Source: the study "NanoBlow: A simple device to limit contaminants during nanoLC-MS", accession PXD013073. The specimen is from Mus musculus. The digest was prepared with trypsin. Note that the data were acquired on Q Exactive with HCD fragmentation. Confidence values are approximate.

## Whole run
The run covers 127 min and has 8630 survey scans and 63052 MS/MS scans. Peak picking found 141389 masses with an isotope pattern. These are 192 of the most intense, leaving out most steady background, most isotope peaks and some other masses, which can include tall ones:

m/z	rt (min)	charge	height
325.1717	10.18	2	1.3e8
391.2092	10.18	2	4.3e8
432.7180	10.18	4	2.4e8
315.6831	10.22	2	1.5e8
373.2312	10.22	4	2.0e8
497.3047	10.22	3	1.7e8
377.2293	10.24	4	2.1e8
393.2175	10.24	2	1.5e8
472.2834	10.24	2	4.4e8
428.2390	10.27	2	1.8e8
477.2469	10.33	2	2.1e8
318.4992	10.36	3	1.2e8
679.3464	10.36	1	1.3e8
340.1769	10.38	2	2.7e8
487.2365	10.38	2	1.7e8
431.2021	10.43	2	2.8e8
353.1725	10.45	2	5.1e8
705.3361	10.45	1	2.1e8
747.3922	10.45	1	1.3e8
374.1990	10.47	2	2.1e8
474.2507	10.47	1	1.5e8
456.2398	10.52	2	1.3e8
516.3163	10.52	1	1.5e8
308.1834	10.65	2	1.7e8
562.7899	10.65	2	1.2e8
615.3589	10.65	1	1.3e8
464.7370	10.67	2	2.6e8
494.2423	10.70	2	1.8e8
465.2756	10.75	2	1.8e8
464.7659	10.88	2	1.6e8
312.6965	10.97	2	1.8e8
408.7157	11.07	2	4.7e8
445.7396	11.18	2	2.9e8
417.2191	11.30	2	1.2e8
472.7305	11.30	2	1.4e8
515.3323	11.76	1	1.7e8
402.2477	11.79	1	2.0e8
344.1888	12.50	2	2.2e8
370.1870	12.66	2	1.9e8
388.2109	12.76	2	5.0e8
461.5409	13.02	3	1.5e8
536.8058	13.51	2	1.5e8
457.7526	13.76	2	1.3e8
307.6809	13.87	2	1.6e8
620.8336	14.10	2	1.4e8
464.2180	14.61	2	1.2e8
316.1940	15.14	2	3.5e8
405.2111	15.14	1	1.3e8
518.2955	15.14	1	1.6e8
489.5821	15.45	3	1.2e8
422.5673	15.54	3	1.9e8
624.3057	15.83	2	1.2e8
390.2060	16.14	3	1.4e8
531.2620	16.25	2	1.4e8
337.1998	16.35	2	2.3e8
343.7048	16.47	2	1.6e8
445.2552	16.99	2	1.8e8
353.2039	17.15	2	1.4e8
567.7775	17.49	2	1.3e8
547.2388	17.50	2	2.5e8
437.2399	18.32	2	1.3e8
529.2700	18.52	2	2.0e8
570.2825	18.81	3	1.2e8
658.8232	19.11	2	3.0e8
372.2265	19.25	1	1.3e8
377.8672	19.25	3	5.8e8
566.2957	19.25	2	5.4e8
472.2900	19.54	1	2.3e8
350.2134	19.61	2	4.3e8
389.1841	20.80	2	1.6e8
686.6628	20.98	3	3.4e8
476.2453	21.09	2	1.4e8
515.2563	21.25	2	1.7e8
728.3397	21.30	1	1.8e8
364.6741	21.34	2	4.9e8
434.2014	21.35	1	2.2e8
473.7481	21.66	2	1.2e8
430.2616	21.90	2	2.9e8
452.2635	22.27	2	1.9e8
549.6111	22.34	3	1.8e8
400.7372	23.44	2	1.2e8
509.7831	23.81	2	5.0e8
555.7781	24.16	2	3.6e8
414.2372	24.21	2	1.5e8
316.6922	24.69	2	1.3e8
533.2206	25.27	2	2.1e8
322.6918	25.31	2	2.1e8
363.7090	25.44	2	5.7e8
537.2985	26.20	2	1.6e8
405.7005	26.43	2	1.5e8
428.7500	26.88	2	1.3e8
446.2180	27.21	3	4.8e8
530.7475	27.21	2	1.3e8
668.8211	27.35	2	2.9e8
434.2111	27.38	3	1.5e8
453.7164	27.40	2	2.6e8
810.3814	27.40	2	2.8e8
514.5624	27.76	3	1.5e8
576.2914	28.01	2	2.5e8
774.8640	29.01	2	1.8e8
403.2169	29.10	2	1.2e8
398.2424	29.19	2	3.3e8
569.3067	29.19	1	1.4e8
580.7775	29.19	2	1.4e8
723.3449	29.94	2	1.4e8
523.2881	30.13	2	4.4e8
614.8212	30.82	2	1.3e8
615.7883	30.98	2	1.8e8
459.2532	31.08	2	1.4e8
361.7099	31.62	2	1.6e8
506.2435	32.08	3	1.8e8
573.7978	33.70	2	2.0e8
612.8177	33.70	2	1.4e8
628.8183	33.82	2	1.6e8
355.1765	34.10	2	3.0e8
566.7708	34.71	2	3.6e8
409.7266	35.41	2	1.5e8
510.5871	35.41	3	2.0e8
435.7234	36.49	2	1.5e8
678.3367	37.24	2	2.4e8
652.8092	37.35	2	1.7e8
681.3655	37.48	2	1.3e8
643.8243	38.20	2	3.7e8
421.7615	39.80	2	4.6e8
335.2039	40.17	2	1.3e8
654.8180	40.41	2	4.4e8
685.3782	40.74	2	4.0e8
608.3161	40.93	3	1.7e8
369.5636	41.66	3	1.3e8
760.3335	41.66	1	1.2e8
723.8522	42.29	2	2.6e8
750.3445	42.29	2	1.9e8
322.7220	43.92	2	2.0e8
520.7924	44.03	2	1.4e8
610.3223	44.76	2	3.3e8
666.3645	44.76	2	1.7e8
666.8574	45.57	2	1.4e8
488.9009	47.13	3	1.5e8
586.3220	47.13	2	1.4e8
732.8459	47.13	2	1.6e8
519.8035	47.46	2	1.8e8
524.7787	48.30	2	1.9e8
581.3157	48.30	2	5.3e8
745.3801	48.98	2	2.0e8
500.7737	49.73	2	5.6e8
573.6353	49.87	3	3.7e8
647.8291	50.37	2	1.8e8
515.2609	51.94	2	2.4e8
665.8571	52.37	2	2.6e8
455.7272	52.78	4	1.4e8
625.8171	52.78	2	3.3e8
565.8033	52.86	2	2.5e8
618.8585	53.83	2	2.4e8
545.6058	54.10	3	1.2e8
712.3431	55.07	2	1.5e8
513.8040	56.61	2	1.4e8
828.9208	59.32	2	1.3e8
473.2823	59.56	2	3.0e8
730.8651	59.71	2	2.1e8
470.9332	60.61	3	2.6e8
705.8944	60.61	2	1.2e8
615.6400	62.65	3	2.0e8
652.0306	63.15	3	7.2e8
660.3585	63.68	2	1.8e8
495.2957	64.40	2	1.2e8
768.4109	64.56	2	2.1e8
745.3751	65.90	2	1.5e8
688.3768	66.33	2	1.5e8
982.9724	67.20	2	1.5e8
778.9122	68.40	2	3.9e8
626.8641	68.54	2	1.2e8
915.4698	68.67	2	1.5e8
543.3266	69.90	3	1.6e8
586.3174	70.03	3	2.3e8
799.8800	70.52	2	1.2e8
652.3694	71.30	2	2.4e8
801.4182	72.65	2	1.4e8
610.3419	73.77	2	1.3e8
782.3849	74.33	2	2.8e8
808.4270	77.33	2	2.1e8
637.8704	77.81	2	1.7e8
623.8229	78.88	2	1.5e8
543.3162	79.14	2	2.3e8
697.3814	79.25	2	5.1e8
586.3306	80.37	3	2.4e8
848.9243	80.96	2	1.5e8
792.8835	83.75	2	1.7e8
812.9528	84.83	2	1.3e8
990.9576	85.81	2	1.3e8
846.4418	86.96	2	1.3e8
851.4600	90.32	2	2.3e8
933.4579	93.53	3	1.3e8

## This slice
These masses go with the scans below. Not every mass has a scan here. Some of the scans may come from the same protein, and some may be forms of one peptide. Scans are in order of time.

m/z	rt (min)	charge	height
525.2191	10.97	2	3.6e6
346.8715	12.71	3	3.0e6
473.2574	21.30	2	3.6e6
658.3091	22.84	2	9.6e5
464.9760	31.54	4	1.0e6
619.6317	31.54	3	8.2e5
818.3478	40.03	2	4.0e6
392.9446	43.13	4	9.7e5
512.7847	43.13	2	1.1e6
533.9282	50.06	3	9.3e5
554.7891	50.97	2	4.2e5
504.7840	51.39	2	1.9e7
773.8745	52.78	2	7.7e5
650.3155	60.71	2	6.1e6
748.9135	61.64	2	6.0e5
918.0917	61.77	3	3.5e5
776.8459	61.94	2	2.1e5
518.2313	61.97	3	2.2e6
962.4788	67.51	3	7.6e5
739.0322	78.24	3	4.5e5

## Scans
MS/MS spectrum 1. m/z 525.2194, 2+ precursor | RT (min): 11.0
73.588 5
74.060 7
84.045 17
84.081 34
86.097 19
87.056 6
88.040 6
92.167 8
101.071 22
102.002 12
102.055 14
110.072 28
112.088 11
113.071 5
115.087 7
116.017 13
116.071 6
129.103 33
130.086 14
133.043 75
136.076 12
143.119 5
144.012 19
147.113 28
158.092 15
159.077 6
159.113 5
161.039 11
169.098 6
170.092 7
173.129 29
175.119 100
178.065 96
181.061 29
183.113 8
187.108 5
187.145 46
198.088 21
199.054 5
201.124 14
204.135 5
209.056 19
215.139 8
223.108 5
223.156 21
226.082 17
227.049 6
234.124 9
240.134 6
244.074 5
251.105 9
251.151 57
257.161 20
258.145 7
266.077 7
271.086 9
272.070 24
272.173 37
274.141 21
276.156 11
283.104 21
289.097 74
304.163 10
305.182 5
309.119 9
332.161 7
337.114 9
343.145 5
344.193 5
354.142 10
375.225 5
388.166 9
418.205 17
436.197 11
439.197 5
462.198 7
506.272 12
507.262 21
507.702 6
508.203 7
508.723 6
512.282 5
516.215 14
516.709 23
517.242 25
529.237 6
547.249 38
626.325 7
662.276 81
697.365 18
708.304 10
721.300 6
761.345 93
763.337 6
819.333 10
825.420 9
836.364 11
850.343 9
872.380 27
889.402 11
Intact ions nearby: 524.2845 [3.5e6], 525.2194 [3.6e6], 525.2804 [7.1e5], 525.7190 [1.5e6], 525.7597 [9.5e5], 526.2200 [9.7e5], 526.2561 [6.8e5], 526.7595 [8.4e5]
First choice: C(+57.02)QVDENER (0.99)
From: Sodium/potassium/calcium exchanger 2 (Slc24a2, Q8BUN9)
Fragment assignments: 175.119 (y1); 304.163 (y2); 418.205 (y3); 547.249 (y4); 662.276 (y5); 761.345 (y6); 889.402 (y7); 289.097 (b2); 388.166 (b3); 158.092 (y1-NH3); 529.237 (y4-H2O); 872.380 (y7-NH3); 436.197 (y7-H2O 2+); 271.086 (b2-H2O); 272.070 (b2-NH3); 133.043 (a1); 516.215 (precursor-H2O 2+); 516.709 (precursor-NH3 2+); 84.045 (immonium E-H2O); 87.056 (immonium N); 88.040 (immonium D); 101.071 (immonium Q); 102.055 (immonium E); 112.088 (immonium R-NH3)

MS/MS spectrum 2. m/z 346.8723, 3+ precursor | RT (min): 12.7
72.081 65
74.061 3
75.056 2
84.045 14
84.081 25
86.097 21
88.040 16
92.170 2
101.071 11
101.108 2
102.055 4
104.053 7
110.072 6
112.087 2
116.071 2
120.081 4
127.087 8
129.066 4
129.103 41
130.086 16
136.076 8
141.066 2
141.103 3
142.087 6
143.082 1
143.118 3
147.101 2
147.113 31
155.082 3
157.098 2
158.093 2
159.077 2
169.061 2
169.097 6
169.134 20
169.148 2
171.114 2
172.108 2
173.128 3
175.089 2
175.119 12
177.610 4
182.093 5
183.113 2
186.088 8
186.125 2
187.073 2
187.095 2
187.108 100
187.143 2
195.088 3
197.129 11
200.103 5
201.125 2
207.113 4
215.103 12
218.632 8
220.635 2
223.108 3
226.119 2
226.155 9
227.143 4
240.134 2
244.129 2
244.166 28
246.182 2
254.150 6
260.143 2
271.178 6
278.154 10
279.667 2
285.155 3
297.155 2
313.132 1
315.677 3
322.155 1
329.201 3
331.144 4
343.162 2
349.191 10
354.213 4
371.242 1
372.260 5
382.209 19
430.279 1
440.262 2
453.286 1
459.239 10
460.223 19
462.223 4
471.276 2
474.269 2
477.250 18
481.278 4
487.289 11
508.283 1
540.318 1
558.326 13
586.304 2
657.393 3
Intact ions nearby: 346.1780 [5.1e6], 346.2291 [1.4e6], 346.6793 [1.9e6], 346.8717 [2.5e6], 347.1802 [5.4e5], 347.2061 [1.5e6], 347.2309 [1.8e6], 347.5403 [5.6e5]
First choice: PVGQVADKPK (0.99)
From: Reticulon-1 (Rtn1, Q8K0T0)
Fragment assignments: 147.113 (y1); 74.061 (y1 2+); 244.166 (y2); 372.260 (y3); 487.289 (y4); 558.326 (y5); 279.667 (y5 2+); 657.393 (y6); 329.201 (y6 2+); 471.276 (y9 2+); 197.129 (b2); 254.150 (b3); 382.209 (b4); 481.278 (b5); 129.103 (y1-H2O); 130.086 (y1-NH3); 227.143 (y2-NH3); 540.318 (y5-H2O); 169.134 (a2); 226.155 (a3); 354.213 (a4); 453.286 (a5); 285.155 (internal VGQ); 72.081 (immonium V); 84.045 (immonium Q-NH3); 84.081 (immonium K-NH3); 88.040 (immonium D); 101.071 (immonium Q); 101.108 (immonium K)

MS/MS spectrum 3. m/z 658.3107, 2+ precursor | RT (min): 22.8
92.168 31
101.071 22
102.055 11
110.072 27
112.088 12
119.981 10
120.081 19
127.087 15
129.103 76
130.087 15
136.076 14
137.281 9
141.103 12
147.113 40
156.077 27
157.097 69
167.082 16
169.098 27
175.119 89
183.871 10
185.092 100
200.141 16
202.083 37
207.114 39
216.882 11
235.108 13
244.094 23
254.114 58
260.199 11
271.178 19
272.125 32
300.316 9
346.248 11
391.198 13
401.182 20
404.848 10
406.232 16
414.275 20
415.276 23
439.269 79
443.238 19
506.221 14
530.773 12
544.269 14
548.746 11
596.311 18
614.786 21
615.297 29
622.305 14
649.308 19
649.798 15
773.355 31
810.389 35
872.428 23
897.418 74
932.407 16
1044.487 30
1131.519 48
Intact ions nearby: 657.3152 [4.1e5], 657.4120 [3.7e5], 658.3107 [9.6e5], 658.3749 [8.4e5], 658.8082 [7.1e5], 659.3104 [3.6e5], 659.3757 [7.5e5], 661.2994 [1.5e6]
First choice: SPSFSSTSETSAK (0.99)
From: Trafficking protein particle complex subunit 12 (Trappc12, Q8K2L8)
Fragment assignments: 147.113 (y1); 406.232 (y4); 622.305 (y6); 810.389 (y8); 897.418 (y9); 1044.487 (y10); 1131.519 (y11); 614.786 (y12 2+); 185.092 (b2); 272.125 (b3); 506.221 (b5); 129.103 (y1-H2O); 130.087 (y1-NH3); 200.141 (y2-H2O); 167.082 (b2-H2O); 254.114 (b3-H2O); 401.182 (b4-H2O); 157.097 (a2); 649.308 (precursor-H2O 2+); 649.798 (precursor-NH3 2+); 207.114 (internal SF-CO); 235.108 (internal SF); 102.055 (immonium E); 120.081 (immonium F)

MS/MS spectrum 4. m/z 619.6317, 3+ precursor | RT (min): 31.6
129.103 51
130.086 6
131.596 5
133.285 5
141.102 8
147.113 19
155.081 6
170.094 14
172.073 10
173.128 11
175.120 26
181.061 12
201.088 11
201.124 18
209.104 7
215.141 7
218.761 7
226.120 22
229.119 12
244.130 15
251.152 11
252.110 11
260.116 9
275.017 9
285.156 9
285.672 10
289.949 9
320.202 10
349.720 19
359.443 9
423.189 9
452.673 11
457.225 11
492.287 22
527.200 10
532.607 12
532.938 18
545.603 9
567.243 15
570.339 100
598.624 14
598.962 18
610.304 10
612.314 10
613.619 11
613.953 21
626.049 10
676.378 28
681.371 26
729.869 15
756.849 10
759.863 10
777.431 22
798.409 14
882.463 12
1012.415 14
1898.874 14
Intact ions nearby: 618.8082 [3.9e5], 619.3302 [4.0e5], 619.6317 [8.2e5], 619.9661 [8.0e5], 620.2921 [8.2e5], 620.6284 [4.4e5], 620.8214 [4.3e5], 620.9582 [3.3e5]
First choice: NM(+15.99)HQMTDGLDKPGQIR (0.90)
From: Sodium- and chloride-dependent GABA transporter 1 (Slc6a1, P31648)
Fragment assignments: 175.120 (y1); 570.339 (y5); 285.672 (y5 2+); 349.720 (y6 2+); 492.287 (y9 2+); 729.869 (y13 2+); 798.409 (y14 2+); 532.607 (y14 3+); 527.200 (b4); 613.953 (precursor-NH3 3+); 532.938 (y14 3+ 13C)

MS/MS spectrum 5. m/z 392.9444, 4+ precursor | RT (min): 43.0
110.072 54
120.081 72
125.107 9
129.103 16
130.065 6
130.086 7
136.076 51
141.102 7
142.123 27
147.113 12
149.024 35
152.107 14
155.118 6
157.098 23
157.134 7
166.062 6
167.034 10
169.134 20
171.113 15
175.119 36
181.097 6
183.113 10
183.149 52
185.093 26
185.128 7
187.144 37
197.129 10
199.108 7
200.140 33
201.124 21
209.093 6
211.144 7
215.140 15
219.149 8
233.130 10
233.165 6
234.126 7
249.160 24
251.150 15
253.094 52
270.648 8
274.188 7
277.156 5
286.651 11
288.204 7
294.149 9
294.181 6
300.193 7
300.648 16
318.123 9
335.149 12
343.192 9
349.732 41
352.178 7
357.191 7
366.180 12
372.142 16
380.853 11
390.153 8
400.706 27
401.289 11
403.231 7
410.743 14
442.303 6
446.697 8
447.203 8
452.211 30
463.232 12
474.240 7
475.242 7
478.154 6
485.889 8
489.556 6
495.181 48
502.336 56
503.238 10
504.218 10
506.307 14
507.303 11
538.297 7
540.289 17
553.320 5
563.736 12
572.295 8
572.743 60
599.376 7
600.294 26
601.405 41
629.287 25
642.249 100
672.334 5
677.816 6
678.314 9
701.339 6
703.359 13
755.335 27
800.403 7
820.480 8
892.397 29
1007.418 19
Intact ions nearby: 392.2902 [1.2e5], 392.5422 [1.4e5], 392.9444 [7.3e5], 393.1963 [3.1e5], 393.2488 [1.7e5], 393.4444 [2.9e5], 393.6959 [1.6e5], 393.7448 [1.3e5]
First choice: LTPIHDHIFC(+57.02)C(+57.02)R (0.99)
From: Proteasome subunit beta type-6 (Psmb6, Q60692)
Fragment assignments: 175.119 (y1); 335.149 (y2); 495.181 (y3); 642.249 (y4); 755.335 (y5); 892.397 (y6); 446.697 (y6 2+); 1007.418 (y7); 504.218 (y7 2+); 572.743 (y8 2+); 629.287 (y9 2+); 677.816 (y10 2+); 452.211 (y10 3+); 485.889 (y11 3+); 215.140 (b2); 318.123 (y2-NH3); 478.154 (y3-NH3); 563.736 (y8-H2O 2+); 197.129 (b2-H2O); 294.181 (b3-H2O); 187.144 (a2); 366.180 (internal IHD); 390.153 (internal HDH); 463.232 (internal PIHD); 503.238 (internal IHDH); 600.294 (internal PIHDH); 110.072 (immonium H); 120.081 (immonium F); 447.203 (y6 2+ 13C); 678.314 (y10 2+ 13C)

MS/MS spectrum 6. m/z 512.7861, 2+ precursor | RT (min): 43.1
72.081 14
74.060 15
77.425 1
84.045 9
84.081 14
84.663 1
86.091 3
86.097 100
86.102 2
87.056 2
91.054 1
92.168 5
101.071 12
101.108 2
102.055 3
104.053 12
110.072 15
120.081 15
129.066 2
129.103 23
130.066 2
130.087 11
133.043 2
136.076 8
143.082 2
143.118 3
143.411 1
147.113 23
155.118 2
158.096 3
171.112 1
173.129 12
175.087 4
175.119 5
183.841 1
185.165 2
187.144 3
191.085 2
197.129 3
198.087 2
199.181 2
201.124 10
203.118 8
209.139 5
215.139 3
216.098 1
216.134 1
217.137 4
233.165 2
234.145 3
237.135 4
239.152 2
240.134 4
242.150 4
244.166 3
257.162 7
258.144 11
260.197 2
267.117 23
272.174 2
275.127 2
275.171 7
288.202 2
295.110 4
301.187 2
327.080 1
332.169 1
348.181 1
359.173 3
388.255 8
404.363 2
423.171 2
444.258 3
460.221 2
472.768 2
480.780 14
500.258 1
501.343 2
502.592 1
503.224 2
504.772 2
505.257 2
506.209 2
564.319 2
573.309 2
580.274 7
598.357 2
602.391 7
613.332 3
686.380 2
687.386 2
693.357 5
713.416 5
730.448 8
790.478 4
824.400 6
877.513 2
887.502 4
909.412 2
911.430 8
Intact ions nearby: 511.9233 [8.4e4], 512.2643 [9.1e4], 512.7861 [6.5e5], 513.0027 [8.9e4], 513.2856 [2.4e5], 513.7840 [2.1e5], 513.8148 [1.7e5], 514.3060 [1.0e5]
First choice: M(+15.99)FQTLIQK (0.99)
From: ATP synthase F(0) complex subunit j, mitochondrial (Atp5mj, P56379)
Fragment assignments: 147.113 (y1); 275.171 (y2); 388.255 (y3); 501.343 (y4); 602.391 (y5); 730.448 (y6); 877.513 (y7); 295.110 (b2); 423.171 (b3); 129.103 (y1-H2O); 130.087 (y1-NH3); 257.162 (y2-H2O); 258.144 (y2-NH3); 713.416 (y6-NH3); 359.173 (b3-CH4SO); 460.221 (b4-CH4SO); 506.209 (b4-H2O); 573.309 (b5-CH4SO); 267.117 (a2); 480.780 (precursor-CH4SO 2+); 187.144 (internal TL-CO); 197.129 (internal TL-H2O); 215.139 (internal TL); 242.150 (internal IQ); 74.060 (immonium T); 84.045 (immonium Q-NH3); 84.081 (immonium K-NH3); 86.097 (immonium L/I); 101.071 (immonium Q); 101.108 (immonium K); 104.053 (immonium M); 120.081 (immonium F)
Probably co-isolated: LSMINTMSK/2 at m/z 512.76, with 201.124 (b2); 234.145 (y2); 580.274 (y5); 693.357 (y6); 824.400 (y7); 911.430 (y8)

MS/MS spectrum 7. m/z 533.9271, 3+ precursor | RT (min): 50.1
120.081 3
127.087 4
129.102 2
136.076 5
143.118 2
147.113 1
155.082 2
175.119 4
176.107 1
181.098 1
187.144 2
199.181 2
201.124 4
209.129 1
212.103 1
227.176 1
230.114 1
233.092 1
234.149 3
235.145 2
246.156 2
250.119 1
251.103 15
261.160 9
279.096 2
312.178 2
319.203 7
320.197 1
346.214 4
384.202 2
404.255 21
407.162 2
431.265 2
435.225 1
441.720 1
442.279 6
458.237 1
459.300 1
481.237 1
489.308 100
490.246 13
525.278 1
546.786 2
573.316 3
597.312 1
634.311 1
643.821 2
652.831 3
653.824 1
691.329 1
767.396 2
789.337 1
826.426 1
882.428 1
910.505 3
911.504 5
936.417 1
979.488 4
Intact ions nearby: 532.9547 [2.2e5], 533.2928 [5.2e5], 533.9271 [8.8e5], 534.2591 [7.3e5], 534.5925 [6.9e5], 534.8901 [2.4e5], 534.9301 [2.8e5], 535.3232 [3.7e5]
First choice: DYQTLPDGHMPAVR (0.99)
From: Actin-binding LIM protein 1 (Ablim1, Q8K4G5)
Fragment assignments: 175.119 (y1); 442.279 (y4); 573.316 (y5); 767.396 (y7); 384.202 (y7 2+); 882.428 (y8); 441.720 (y8 2+); 979.488 (y9); 490.246 (y9 2+); 546.786 (y10 2+); 597.312 (y11 2+); 279.096 (b2); 407.162 (b3); 481.237 (y9-H2O 2+); 652.831 (y12-NH3 2+); 251.103 (a2); 136.076 (immonium Y)

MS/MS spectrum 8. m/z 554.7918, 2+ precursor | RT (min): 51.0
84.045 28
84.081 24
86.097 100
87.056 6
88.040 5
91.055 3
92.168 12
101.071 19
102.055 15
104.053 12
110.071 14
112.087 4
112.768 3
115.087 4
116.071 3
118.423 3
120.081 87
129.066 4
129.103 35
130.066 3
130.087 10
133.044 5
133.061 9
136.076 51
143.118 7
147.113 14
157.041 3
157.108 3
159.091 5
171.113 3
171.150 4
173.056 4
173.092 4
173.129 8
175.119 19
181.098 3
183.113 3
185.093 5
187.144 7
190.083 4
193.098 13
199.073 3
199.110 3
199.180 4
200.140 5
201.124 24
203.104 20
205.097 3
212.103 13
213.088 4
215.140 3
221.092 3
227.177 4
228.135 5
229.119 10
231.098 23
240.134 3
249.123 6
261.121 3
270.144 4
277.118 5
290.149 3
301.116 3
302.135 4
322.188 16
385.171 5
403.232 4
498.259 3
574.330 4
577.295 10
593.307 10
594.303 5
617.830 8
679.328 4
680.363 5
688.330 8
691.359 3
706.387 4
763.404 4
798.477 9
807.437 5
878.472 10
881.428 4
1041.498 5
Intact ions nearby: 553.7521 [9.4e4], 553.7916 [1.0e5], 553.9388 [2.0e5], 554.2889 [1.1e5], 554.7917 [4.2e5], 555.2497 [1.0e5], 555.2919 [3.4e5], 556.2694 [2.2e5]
First choice: TEATIGVDFR (0.99)
From: Ras-related protein Rab-33B (Rab33b, O35963) (or a close relative)
Fragment assignments: 175.119 (y1); 322.188 (y2); 593.307 (y5); 706.387 (y6); 807.437 (y7); 878.472 (y8); 231.098 (b2); 302.135 (b3); 157.108 (y1-H2O); 213.088 (b2-H2O); 385.171 (b4-H2O); 498.259 (b5-H2O); 203.104 (a2); 84.045 (immonium E-H2O); 86.097 (immonium L/I); 88.040 (immonium D); 102.055 (immonium E); 112.087 (immonium R-NH3); 120.081 (immonium F)

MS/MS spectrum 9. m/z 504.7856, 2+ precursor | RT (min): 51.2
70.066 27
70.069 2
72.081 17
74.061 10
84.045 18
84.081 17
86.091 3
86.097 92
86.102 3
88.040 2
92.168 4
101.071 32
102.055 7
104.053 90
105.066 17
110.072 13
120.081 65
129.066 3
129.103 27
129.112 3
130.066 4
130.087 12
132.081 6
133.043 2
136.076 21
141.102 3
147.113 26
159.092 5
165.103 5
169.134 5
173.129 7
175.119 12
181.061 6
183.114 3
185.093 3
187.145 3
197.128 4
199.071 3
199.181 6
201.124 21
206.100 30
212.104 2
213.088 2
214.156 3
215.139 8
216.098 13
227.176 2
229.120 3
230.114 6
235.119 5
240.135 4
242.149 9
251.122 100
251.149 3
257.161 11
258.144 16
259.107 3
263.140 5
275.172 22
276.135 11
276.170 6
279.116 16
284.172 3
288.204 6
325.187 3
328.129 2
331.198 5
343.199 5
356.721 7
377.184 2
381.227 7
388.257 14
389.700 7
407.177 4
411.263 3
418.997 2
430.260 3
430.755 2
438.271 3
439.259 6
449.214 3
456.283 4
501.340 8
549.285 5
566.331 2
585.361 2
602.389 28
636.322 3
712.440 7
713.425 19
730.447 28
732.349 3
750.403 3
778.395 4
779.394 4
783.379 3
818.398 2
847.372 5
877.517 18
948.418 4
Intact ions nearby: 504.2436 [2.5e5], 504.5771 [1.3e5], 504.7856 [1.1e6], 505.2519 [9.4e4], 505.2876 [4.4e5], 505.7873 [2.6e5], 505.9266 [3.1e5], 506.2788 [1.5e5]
Compared with scan 6, the neutral mass is about 16.00 Da lighter. The peaks in common include that scan's y1, y2, y3, y4, y5, y6 and y7. Moved by the same mass: that scan's b2 to 279.116, b3 to 407.177.
First choice: MFQTLIQK (0.99)
From: ATP synthase F(0) complex subunit j, mitochondrial (Atp5mj, P56379)
Fragment assignments: 147.113 (y1); 275.172 (y2); 388.257 (y3); 501.340 (y4); 602.389 (y5); 730.447 (y6); 877.517 (y7); 439.259 (y7 2+); 279.116 (b2); 407.177 (b3); 129.103 (y1-H2O); 130.087 (y1-NH3); 257.161 (y2-H2O); 258.144 (y2-NH3); 585.361 (y5-NH3); 712.440 (y6-H2O); 713.425 (y6-NH3); 356.721 (y6-H2O 2+); 430.260 (y7-H2O 2+); 251.122 (a2); 187.145 (internal TL-CO); 197.128 (internal TL-H2O); 199.181 (internal LI-CO); 212.104 (internal QT-H2O); 214.156 (internal IQ-CO); 215.139 (internal TL); 227.176 (internal LI); 230.114 (internal QT); 242.149 (internal IQ); 276.135 (internal FQ); 325.187 (internal QTL-H2O); 343.199 (internal QTL); 377.184 (internal FQT); 456.283 (internal QTLI); 74.061 (immonium T); 84.045 (immonium Q-NH3); 84.081 (immonium K-NH3); 86.097 (immonium L/I); 101.071 (immonium Q); 104.053 (immonium M); 120.081 (immonium F)

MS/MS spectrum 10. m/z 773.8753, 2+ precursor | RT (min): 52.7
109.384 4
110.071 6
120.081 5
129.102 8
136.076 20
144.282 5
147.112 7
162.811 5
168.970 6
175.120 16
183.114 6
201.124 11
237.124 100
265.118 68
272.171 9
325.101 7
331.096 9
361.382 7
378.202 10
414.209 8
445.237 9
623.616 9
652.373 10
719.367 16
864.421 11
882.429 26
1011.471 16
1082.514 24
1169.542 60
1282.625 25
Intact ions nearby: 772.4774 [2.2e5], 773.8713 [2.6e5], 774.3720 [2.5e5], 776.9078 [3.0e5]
First choice: TYLSAEYNLETSR (0.99)
From: SLIT-ROBO Rho GTPase-activating protein 3 (Srgap3, Q812A2) (or a close relative)
Fragment assignments: 175.120 (y1); 719.367 (y6); 882.429 (y7); 1011.471 (y8); 1082.514 (y9); 1169.542 (y10); 1282.625 (y11); 265.118 (b2); 378.202 (b3); 864.421 (y7-H2O); 237.124 (a2); 183.114 (internal LS-H2O); 201.124 (internal LS); 136.076 (immonium Y)

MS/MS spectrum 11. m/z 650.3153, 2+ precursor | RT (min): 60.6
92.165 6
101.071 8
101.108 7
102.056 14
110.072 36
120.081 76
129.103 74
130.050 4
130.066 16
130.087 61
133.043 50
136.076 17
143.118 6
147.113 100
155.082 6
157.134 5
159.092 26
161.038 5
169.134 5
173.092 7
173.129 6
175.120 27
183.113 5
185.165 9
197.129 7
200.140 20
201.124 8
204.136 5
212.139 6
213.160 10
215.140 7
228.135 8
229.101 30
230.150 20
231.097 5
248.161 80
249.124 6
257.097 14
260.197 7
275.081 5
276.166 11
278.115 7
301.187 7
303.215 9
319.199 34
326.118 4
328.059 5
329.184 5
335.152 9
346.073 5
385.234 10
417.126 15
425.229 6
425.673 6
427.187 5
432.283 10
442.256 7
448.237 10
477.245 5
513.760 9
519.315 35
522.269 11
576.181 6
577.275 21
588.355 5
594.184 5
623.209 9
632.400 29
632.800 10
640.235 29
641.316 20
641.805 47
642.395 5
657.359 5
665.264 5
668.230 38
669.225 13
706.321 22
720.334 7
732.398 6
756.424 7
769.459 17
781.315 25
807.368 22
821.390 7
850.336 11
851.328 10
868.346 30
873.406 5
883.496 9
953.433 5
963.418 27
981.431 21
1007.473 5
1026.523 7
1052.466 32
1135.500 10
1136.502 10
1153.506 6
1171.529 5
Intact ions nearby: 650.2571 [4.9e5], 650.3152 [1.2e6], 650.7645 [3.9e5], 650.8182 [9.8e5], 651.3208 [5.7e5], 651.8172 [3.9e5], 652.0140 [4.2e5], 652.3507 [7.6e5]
First choice: C(+39.99)IC(+57.02)NHLSLATK (0.75)
From: Secernin-1 (Scrn1, Q9CZC8), if the peptide is right
Fragment assignments: 147.113 (y1); 248.161 (y2); 319.199 (y3); 432.283 (y4); 519.315 (y5); 632.400 (y6); 769.459 (y7); 385.234 (y7 2+); 883.496 (y8); 442.256 (y8 2+); 522.269 (y9 2+); 257.097 (b2); 417.126 (b3); 668.230 (b5); 781.315 (b6); 868.346 (b7); 981.431 (b8); 1052.466 (b9); 1153.506 (b10); 129.103 (y1-H2O); 130.087 (y1-NH3); 230.150 (y2-H2O); 301.187 (y3-H2O); 513.760 (y9-NH3 2+); 850.336 (b7-H2O); 851.328 (b7-NH3); 425.673 (b7-H2O 2+); 963.418 (b8-H2O); 1135.500 (b10-H2O); 229.101 (a2); 640.235 (a5); 953.433 (a8); 641.805 (precursor-NH3 2+); 155.082 (internal AT-H2O); 173.092 (internal AT); 173.129 (internal LS-CO); 183.113 (internal LS-H2O); 201.124 (internal LS); 275.081 (internal C(+57.02)N); 101.108 (immonium K); 110.072 (immonium H); 133.043 (immonium C(cam)); 1136.502 (b10-H2O 13C)

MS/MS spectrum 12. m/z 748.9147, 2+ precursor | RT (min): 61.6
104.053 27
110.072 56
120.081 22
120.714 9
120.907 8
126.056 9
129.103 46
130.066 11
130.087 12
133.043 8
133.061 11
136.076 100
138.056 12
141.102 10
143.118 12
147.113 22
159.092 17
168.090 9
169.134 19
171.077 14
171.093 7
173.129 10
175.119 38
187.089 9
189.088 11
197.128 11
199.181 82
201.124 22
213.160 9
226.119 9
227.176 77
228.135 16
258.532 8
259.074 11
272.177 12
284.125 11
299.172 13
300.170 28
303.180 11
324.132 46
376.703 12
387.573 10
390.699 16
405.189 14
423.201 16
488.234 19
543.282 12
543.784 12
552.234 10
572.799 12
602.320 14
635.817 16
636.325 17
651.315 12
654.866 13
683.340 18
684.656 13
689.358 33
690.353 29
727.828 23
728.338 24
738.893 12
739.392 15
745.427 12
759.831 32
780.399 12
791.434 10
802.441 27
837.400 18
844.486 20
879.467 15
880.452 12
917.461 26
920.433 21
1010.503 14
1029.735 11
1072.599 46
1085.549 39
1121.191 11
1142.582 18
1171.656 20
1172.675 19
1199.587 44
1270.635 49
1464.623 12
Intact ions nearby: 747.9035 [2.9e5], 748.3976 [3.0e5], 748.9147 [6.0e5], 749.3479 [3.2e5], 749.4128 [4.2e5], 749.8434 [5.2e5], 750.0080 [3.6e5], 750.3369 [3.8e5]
First choice: ILAGGPADLSGELQR (0.99)
From: Disks large homolog 2 (Dlg2, Q91XM9)
Fragment assignments: 175.119 (y1); 303.180 (y2); 602.320 (y5); 689.358 (y6); 802.441 (y7); 917.461 (y8); 1085.549 (y10); 543.282 (y10 2+); 1142.582 (y11); 1199.587 (y12); 1270.635 (y13); 635.817 (y13 2+); 227.176 (b2); 199.181 (a2); 226.119 (internal GPA); 284.125 (internal PAD); 299.172 (internal LAGG); 543.784 (y10 2+ 13C)

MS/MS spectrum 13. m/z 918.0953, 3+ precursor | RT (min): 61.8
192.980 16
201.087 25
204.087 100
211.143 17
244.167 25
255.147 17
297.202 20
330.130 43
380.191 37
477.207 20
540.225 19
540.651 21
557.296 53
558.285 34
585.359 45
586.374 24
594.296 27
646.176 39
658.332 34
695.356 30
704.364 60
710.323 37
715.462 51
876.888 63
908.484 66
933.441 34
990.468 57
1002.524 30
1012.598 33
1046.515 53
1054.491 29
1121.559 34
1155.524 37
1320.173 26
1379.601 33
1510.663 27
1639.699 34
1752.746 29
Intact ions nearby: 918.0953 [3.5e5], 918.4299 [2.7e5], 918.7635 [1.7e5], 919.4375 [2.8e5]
First choice: EAELDSELIIESC(+57.02)DASSASEESPKR (0.90)
From: Reticulon-1 (Rtn1, Q8K0T0)
Fragment assignments: 990.468 (y9); 1510.663 (y14); 1639.699 (y15); 1752.746 (y16); 876.888 (y16 2+); 933.441 (y17 2+); 1054.491 (y19 2+); 1155.524 (y21 2+); 201.087 (b2); 330.130 (b3); 540.225 (b5-H2O)

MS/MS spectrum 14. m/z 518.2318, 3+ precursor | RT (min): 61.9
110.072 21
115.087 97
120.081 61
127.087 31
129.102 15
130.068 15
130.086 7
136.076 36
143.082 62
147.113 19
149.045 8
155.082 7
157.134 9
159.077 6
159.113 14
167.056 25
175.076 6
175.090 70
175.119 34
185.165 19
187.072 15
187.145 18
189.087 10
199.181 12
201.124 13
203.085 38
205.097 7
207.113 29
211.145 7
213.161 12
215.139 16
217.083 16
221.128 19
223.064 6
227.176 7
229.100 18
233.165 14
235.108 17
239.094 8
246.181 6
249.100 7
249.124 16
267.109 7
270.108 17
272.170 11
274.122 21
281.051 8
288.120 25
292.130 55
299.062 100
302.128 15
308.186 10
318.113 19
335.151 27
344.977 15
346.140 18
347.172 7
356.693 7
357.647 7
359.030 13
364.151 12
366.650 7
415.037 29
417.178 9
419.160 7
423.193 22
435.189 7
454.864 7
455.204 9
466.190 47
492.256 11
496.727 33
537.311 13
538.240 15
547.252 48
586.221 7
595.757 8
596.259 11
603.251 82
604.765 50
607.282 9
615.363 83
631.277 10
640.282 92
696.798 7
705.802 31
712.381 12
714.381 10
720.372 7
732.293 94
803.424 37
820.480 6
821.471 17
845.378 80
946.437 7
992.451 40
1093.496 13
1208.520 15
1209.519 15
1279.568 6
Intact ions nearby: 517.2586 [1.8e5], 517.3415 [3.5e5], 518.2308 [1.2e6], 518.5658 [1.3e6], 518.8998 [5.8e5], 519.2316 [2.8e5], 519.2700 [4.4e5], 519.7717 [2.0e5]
First choice: AAMADTFLEHMC(+57.02)R (0.99)
From: Pyruvate kinase PKM (Pkm, P52480)
Fragment assignments: 175.119 (y1); 335.151 (y2); 466.190 (y3); 603.251 (y4); 302.128 (y4 2+); 732.293 (y5); 366.650 (y5 2+); 845.378 (y6); 423.193 (y6 2+); 992.451 (y7); 496.727 (y7 2+); 1093.496 (y8); 547.252 (y8 2+); 1208.520 (y9); 604.765 (y9 2+); 1279.568 (y10); 640.282 (y10 2+); 705.802 (y11 2+); 143.082 (b2); 274.122 (b3); 586.221 (y4-NH3); 357.647 (y5-H2O 2+); 538.240 (y8-H2O 2+); 595.757 (y9-H2O 2+); 631.277 (y10-H2O 2+); 696.798 (y11-H2O 2+); 115.087 (a2); 159.077 (internal AD-CO); 175.090 (internal AM-CO); 187.072 (internal AD); 189.087 (internal DT-CO); 203.085 (internal AM); 217.083 (internal DT); 221.128 (internal TF-CO); 249.100 (internal EH-H2O); 249.124 (internal TF); 267.109 (internal EH); 270.108 (internal ADT-H2O); 288.120 (internal ADT); 318.113 (internal MAD); 346.140 (internal DTF-H2O); 364.151 (internal DTF); 419.160 (internal MADT); 435.189 (internal ADTF); 110.072 (immonium H); 120.081 (immonium F); 596.259 (y9-H2O 2+ 13C); 1209.519 (y9 13C)

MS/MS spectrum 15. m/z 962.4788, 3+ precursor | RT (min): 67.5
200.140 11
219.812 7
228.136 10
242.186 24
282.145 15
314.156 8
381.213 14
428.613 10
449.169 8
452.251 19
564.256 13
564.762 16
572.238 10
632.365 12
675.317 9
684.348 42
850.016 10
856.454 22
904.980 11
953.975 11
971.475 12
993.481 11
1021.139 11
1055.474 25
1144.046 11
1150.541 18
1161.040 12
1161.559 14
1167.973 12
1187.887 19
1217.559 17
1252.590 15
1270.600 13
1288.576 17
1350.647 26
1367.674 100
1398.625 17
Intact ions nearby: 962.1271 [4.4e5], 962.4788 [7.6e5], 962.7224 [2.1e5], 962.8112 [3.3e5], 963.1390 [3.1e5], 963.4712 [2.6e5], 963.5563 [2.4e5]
First choice: SPPVAMETASTGM(+15.99)AAVPDALDHSPSSTLK isolated at M+1 (0.60); SPPVAM(+15.99)ETASTGMAAVPDALDHSPSSTLK isolated at M+1 (0.30)
From: Reticulon-1 (Rtn1, Q8K0T0)
Fragment assignments (top candidate): 632.365 (y6); 856.454 (y8); 971.475 (y9); 1367.674 (y13); 684.348 (y13 2+); 1252.590 (y25 2+); 1350.647 (y27 2+); 282.145 (b3); 381.213 (b4); 452.251 (b5); 242.186 (y2-H2O)

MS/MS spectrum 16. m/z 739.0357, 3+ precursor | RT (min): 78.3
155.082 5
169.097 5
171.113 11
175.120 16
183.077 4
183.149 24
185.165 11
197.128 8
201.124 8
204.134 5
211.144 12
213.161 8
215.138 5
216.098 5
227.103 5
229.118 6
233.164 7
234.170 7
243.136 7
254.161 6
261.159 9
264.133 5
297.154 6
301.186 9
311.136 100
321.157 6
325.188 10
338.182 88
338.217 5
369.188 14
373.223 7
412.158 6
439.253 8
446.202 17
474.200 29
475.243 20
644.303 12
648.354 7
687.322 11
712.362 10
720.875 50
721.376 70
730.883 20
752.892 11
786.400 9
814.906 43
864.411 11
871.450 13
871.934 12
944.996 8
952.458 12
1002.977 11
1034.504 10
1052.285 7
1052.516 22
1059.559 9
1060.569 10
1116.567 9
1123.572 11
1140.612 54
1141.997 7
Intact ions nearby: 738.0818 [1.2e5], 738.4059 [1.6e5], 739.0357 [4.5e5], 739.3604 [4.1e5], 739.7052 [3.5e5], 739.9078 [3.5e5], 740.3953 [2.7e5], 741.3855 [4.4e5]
First choice: (-17.03)-QAQYLGMPINGPFKPDHYR (0.99)
From: Adenosylhomocysteinase (Ahcy, P50247)
Fragment assignments: 175.120 (y1); 338.182 (y2); 475.243 (y3); 687.322 (y5); 1116.567 (y9); 720.875 (y12 2+); 786.400 (y13 2+); 814.906 (y14 2+); 871.450 (y15 2+); 183.077 (b2); 311.136 (b3); 474.200 (b4); 644.303 (b6); 321.157 (y2-NH3); 712.362 (y12-NH3 2+); 155.082 (a2); 446.202 (a4); 171.113 (internal LG); 183.149 (internal PI-CO); 211.144 (internal PI); 325.188 (internal PIN); 373.223 (internal PFK); 721.376 (y12 2+ 13C)

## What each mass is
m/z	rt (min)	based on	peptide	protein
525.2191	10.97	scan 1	C(+57.02)QVDENER	Slc24a2
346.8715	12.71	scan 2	PVGQVADKPK	Rtn1
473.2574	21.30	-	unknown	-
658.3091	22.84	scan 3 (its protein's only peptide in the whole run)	SPSFSSTSETSAK	Trappc12 (rests on one peptide)
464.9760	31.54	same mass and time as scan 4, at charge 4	NM(+15.99)HQMTDGLDKPGQIR	Slc6a1
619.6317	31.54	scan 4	NM(+15.99)HQMTDGLDKPGQIR	Slc6a1
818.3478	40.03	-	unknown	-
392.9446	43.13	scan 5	LTPIHDHIFC(+57.02)C(+57.02)R	Psmb6
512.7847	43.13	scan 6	M(+15.99)FQTLIQK	Atp5mj
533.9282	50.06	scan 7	DYQTLPDGHMPAVR	Ablim1
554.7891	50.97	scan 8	TEATIGVDFR	Rab33b (or a close relative)
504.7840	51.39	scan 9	MFQTLIQK	Atp5mj
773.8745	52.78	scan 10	TYLSAEYNLETSR	Srgap3 (or a close relative)
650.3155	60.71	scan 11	C(+39.99)IC(+57.02)NHLSLATK (uncertain)	Scrn1, if the peptide is right
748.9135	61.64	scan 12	ILAGGPADLSGELQR	Dlg2
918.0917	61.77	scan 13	EAELDSELIIESC(+57.02)DASSASEESPKR	Rtn1
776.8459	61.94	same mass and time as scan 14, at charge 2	AAMADTFLEHMC(+57.02)R	Pkm
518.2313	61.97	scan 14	AAMADTFLEHMC(+57.02)R	Pkm
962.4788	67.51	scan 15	SPPVAMETASTGM(+15.99)AAVPDALDHSPSSTLK isolated at M+1 (site uncertain)	Rtn1
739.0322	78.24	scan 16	(-17.03)-QAQYLGMPINGPFKPDHYR	Ahcy

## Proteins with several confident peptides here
- Scans 2, 13 and 15: 3 peptides of Reticulon-1 (Rtn1, Q8K0T0). These scans cover residues 70-98, 376-385 and 459-483 of its 780 residues.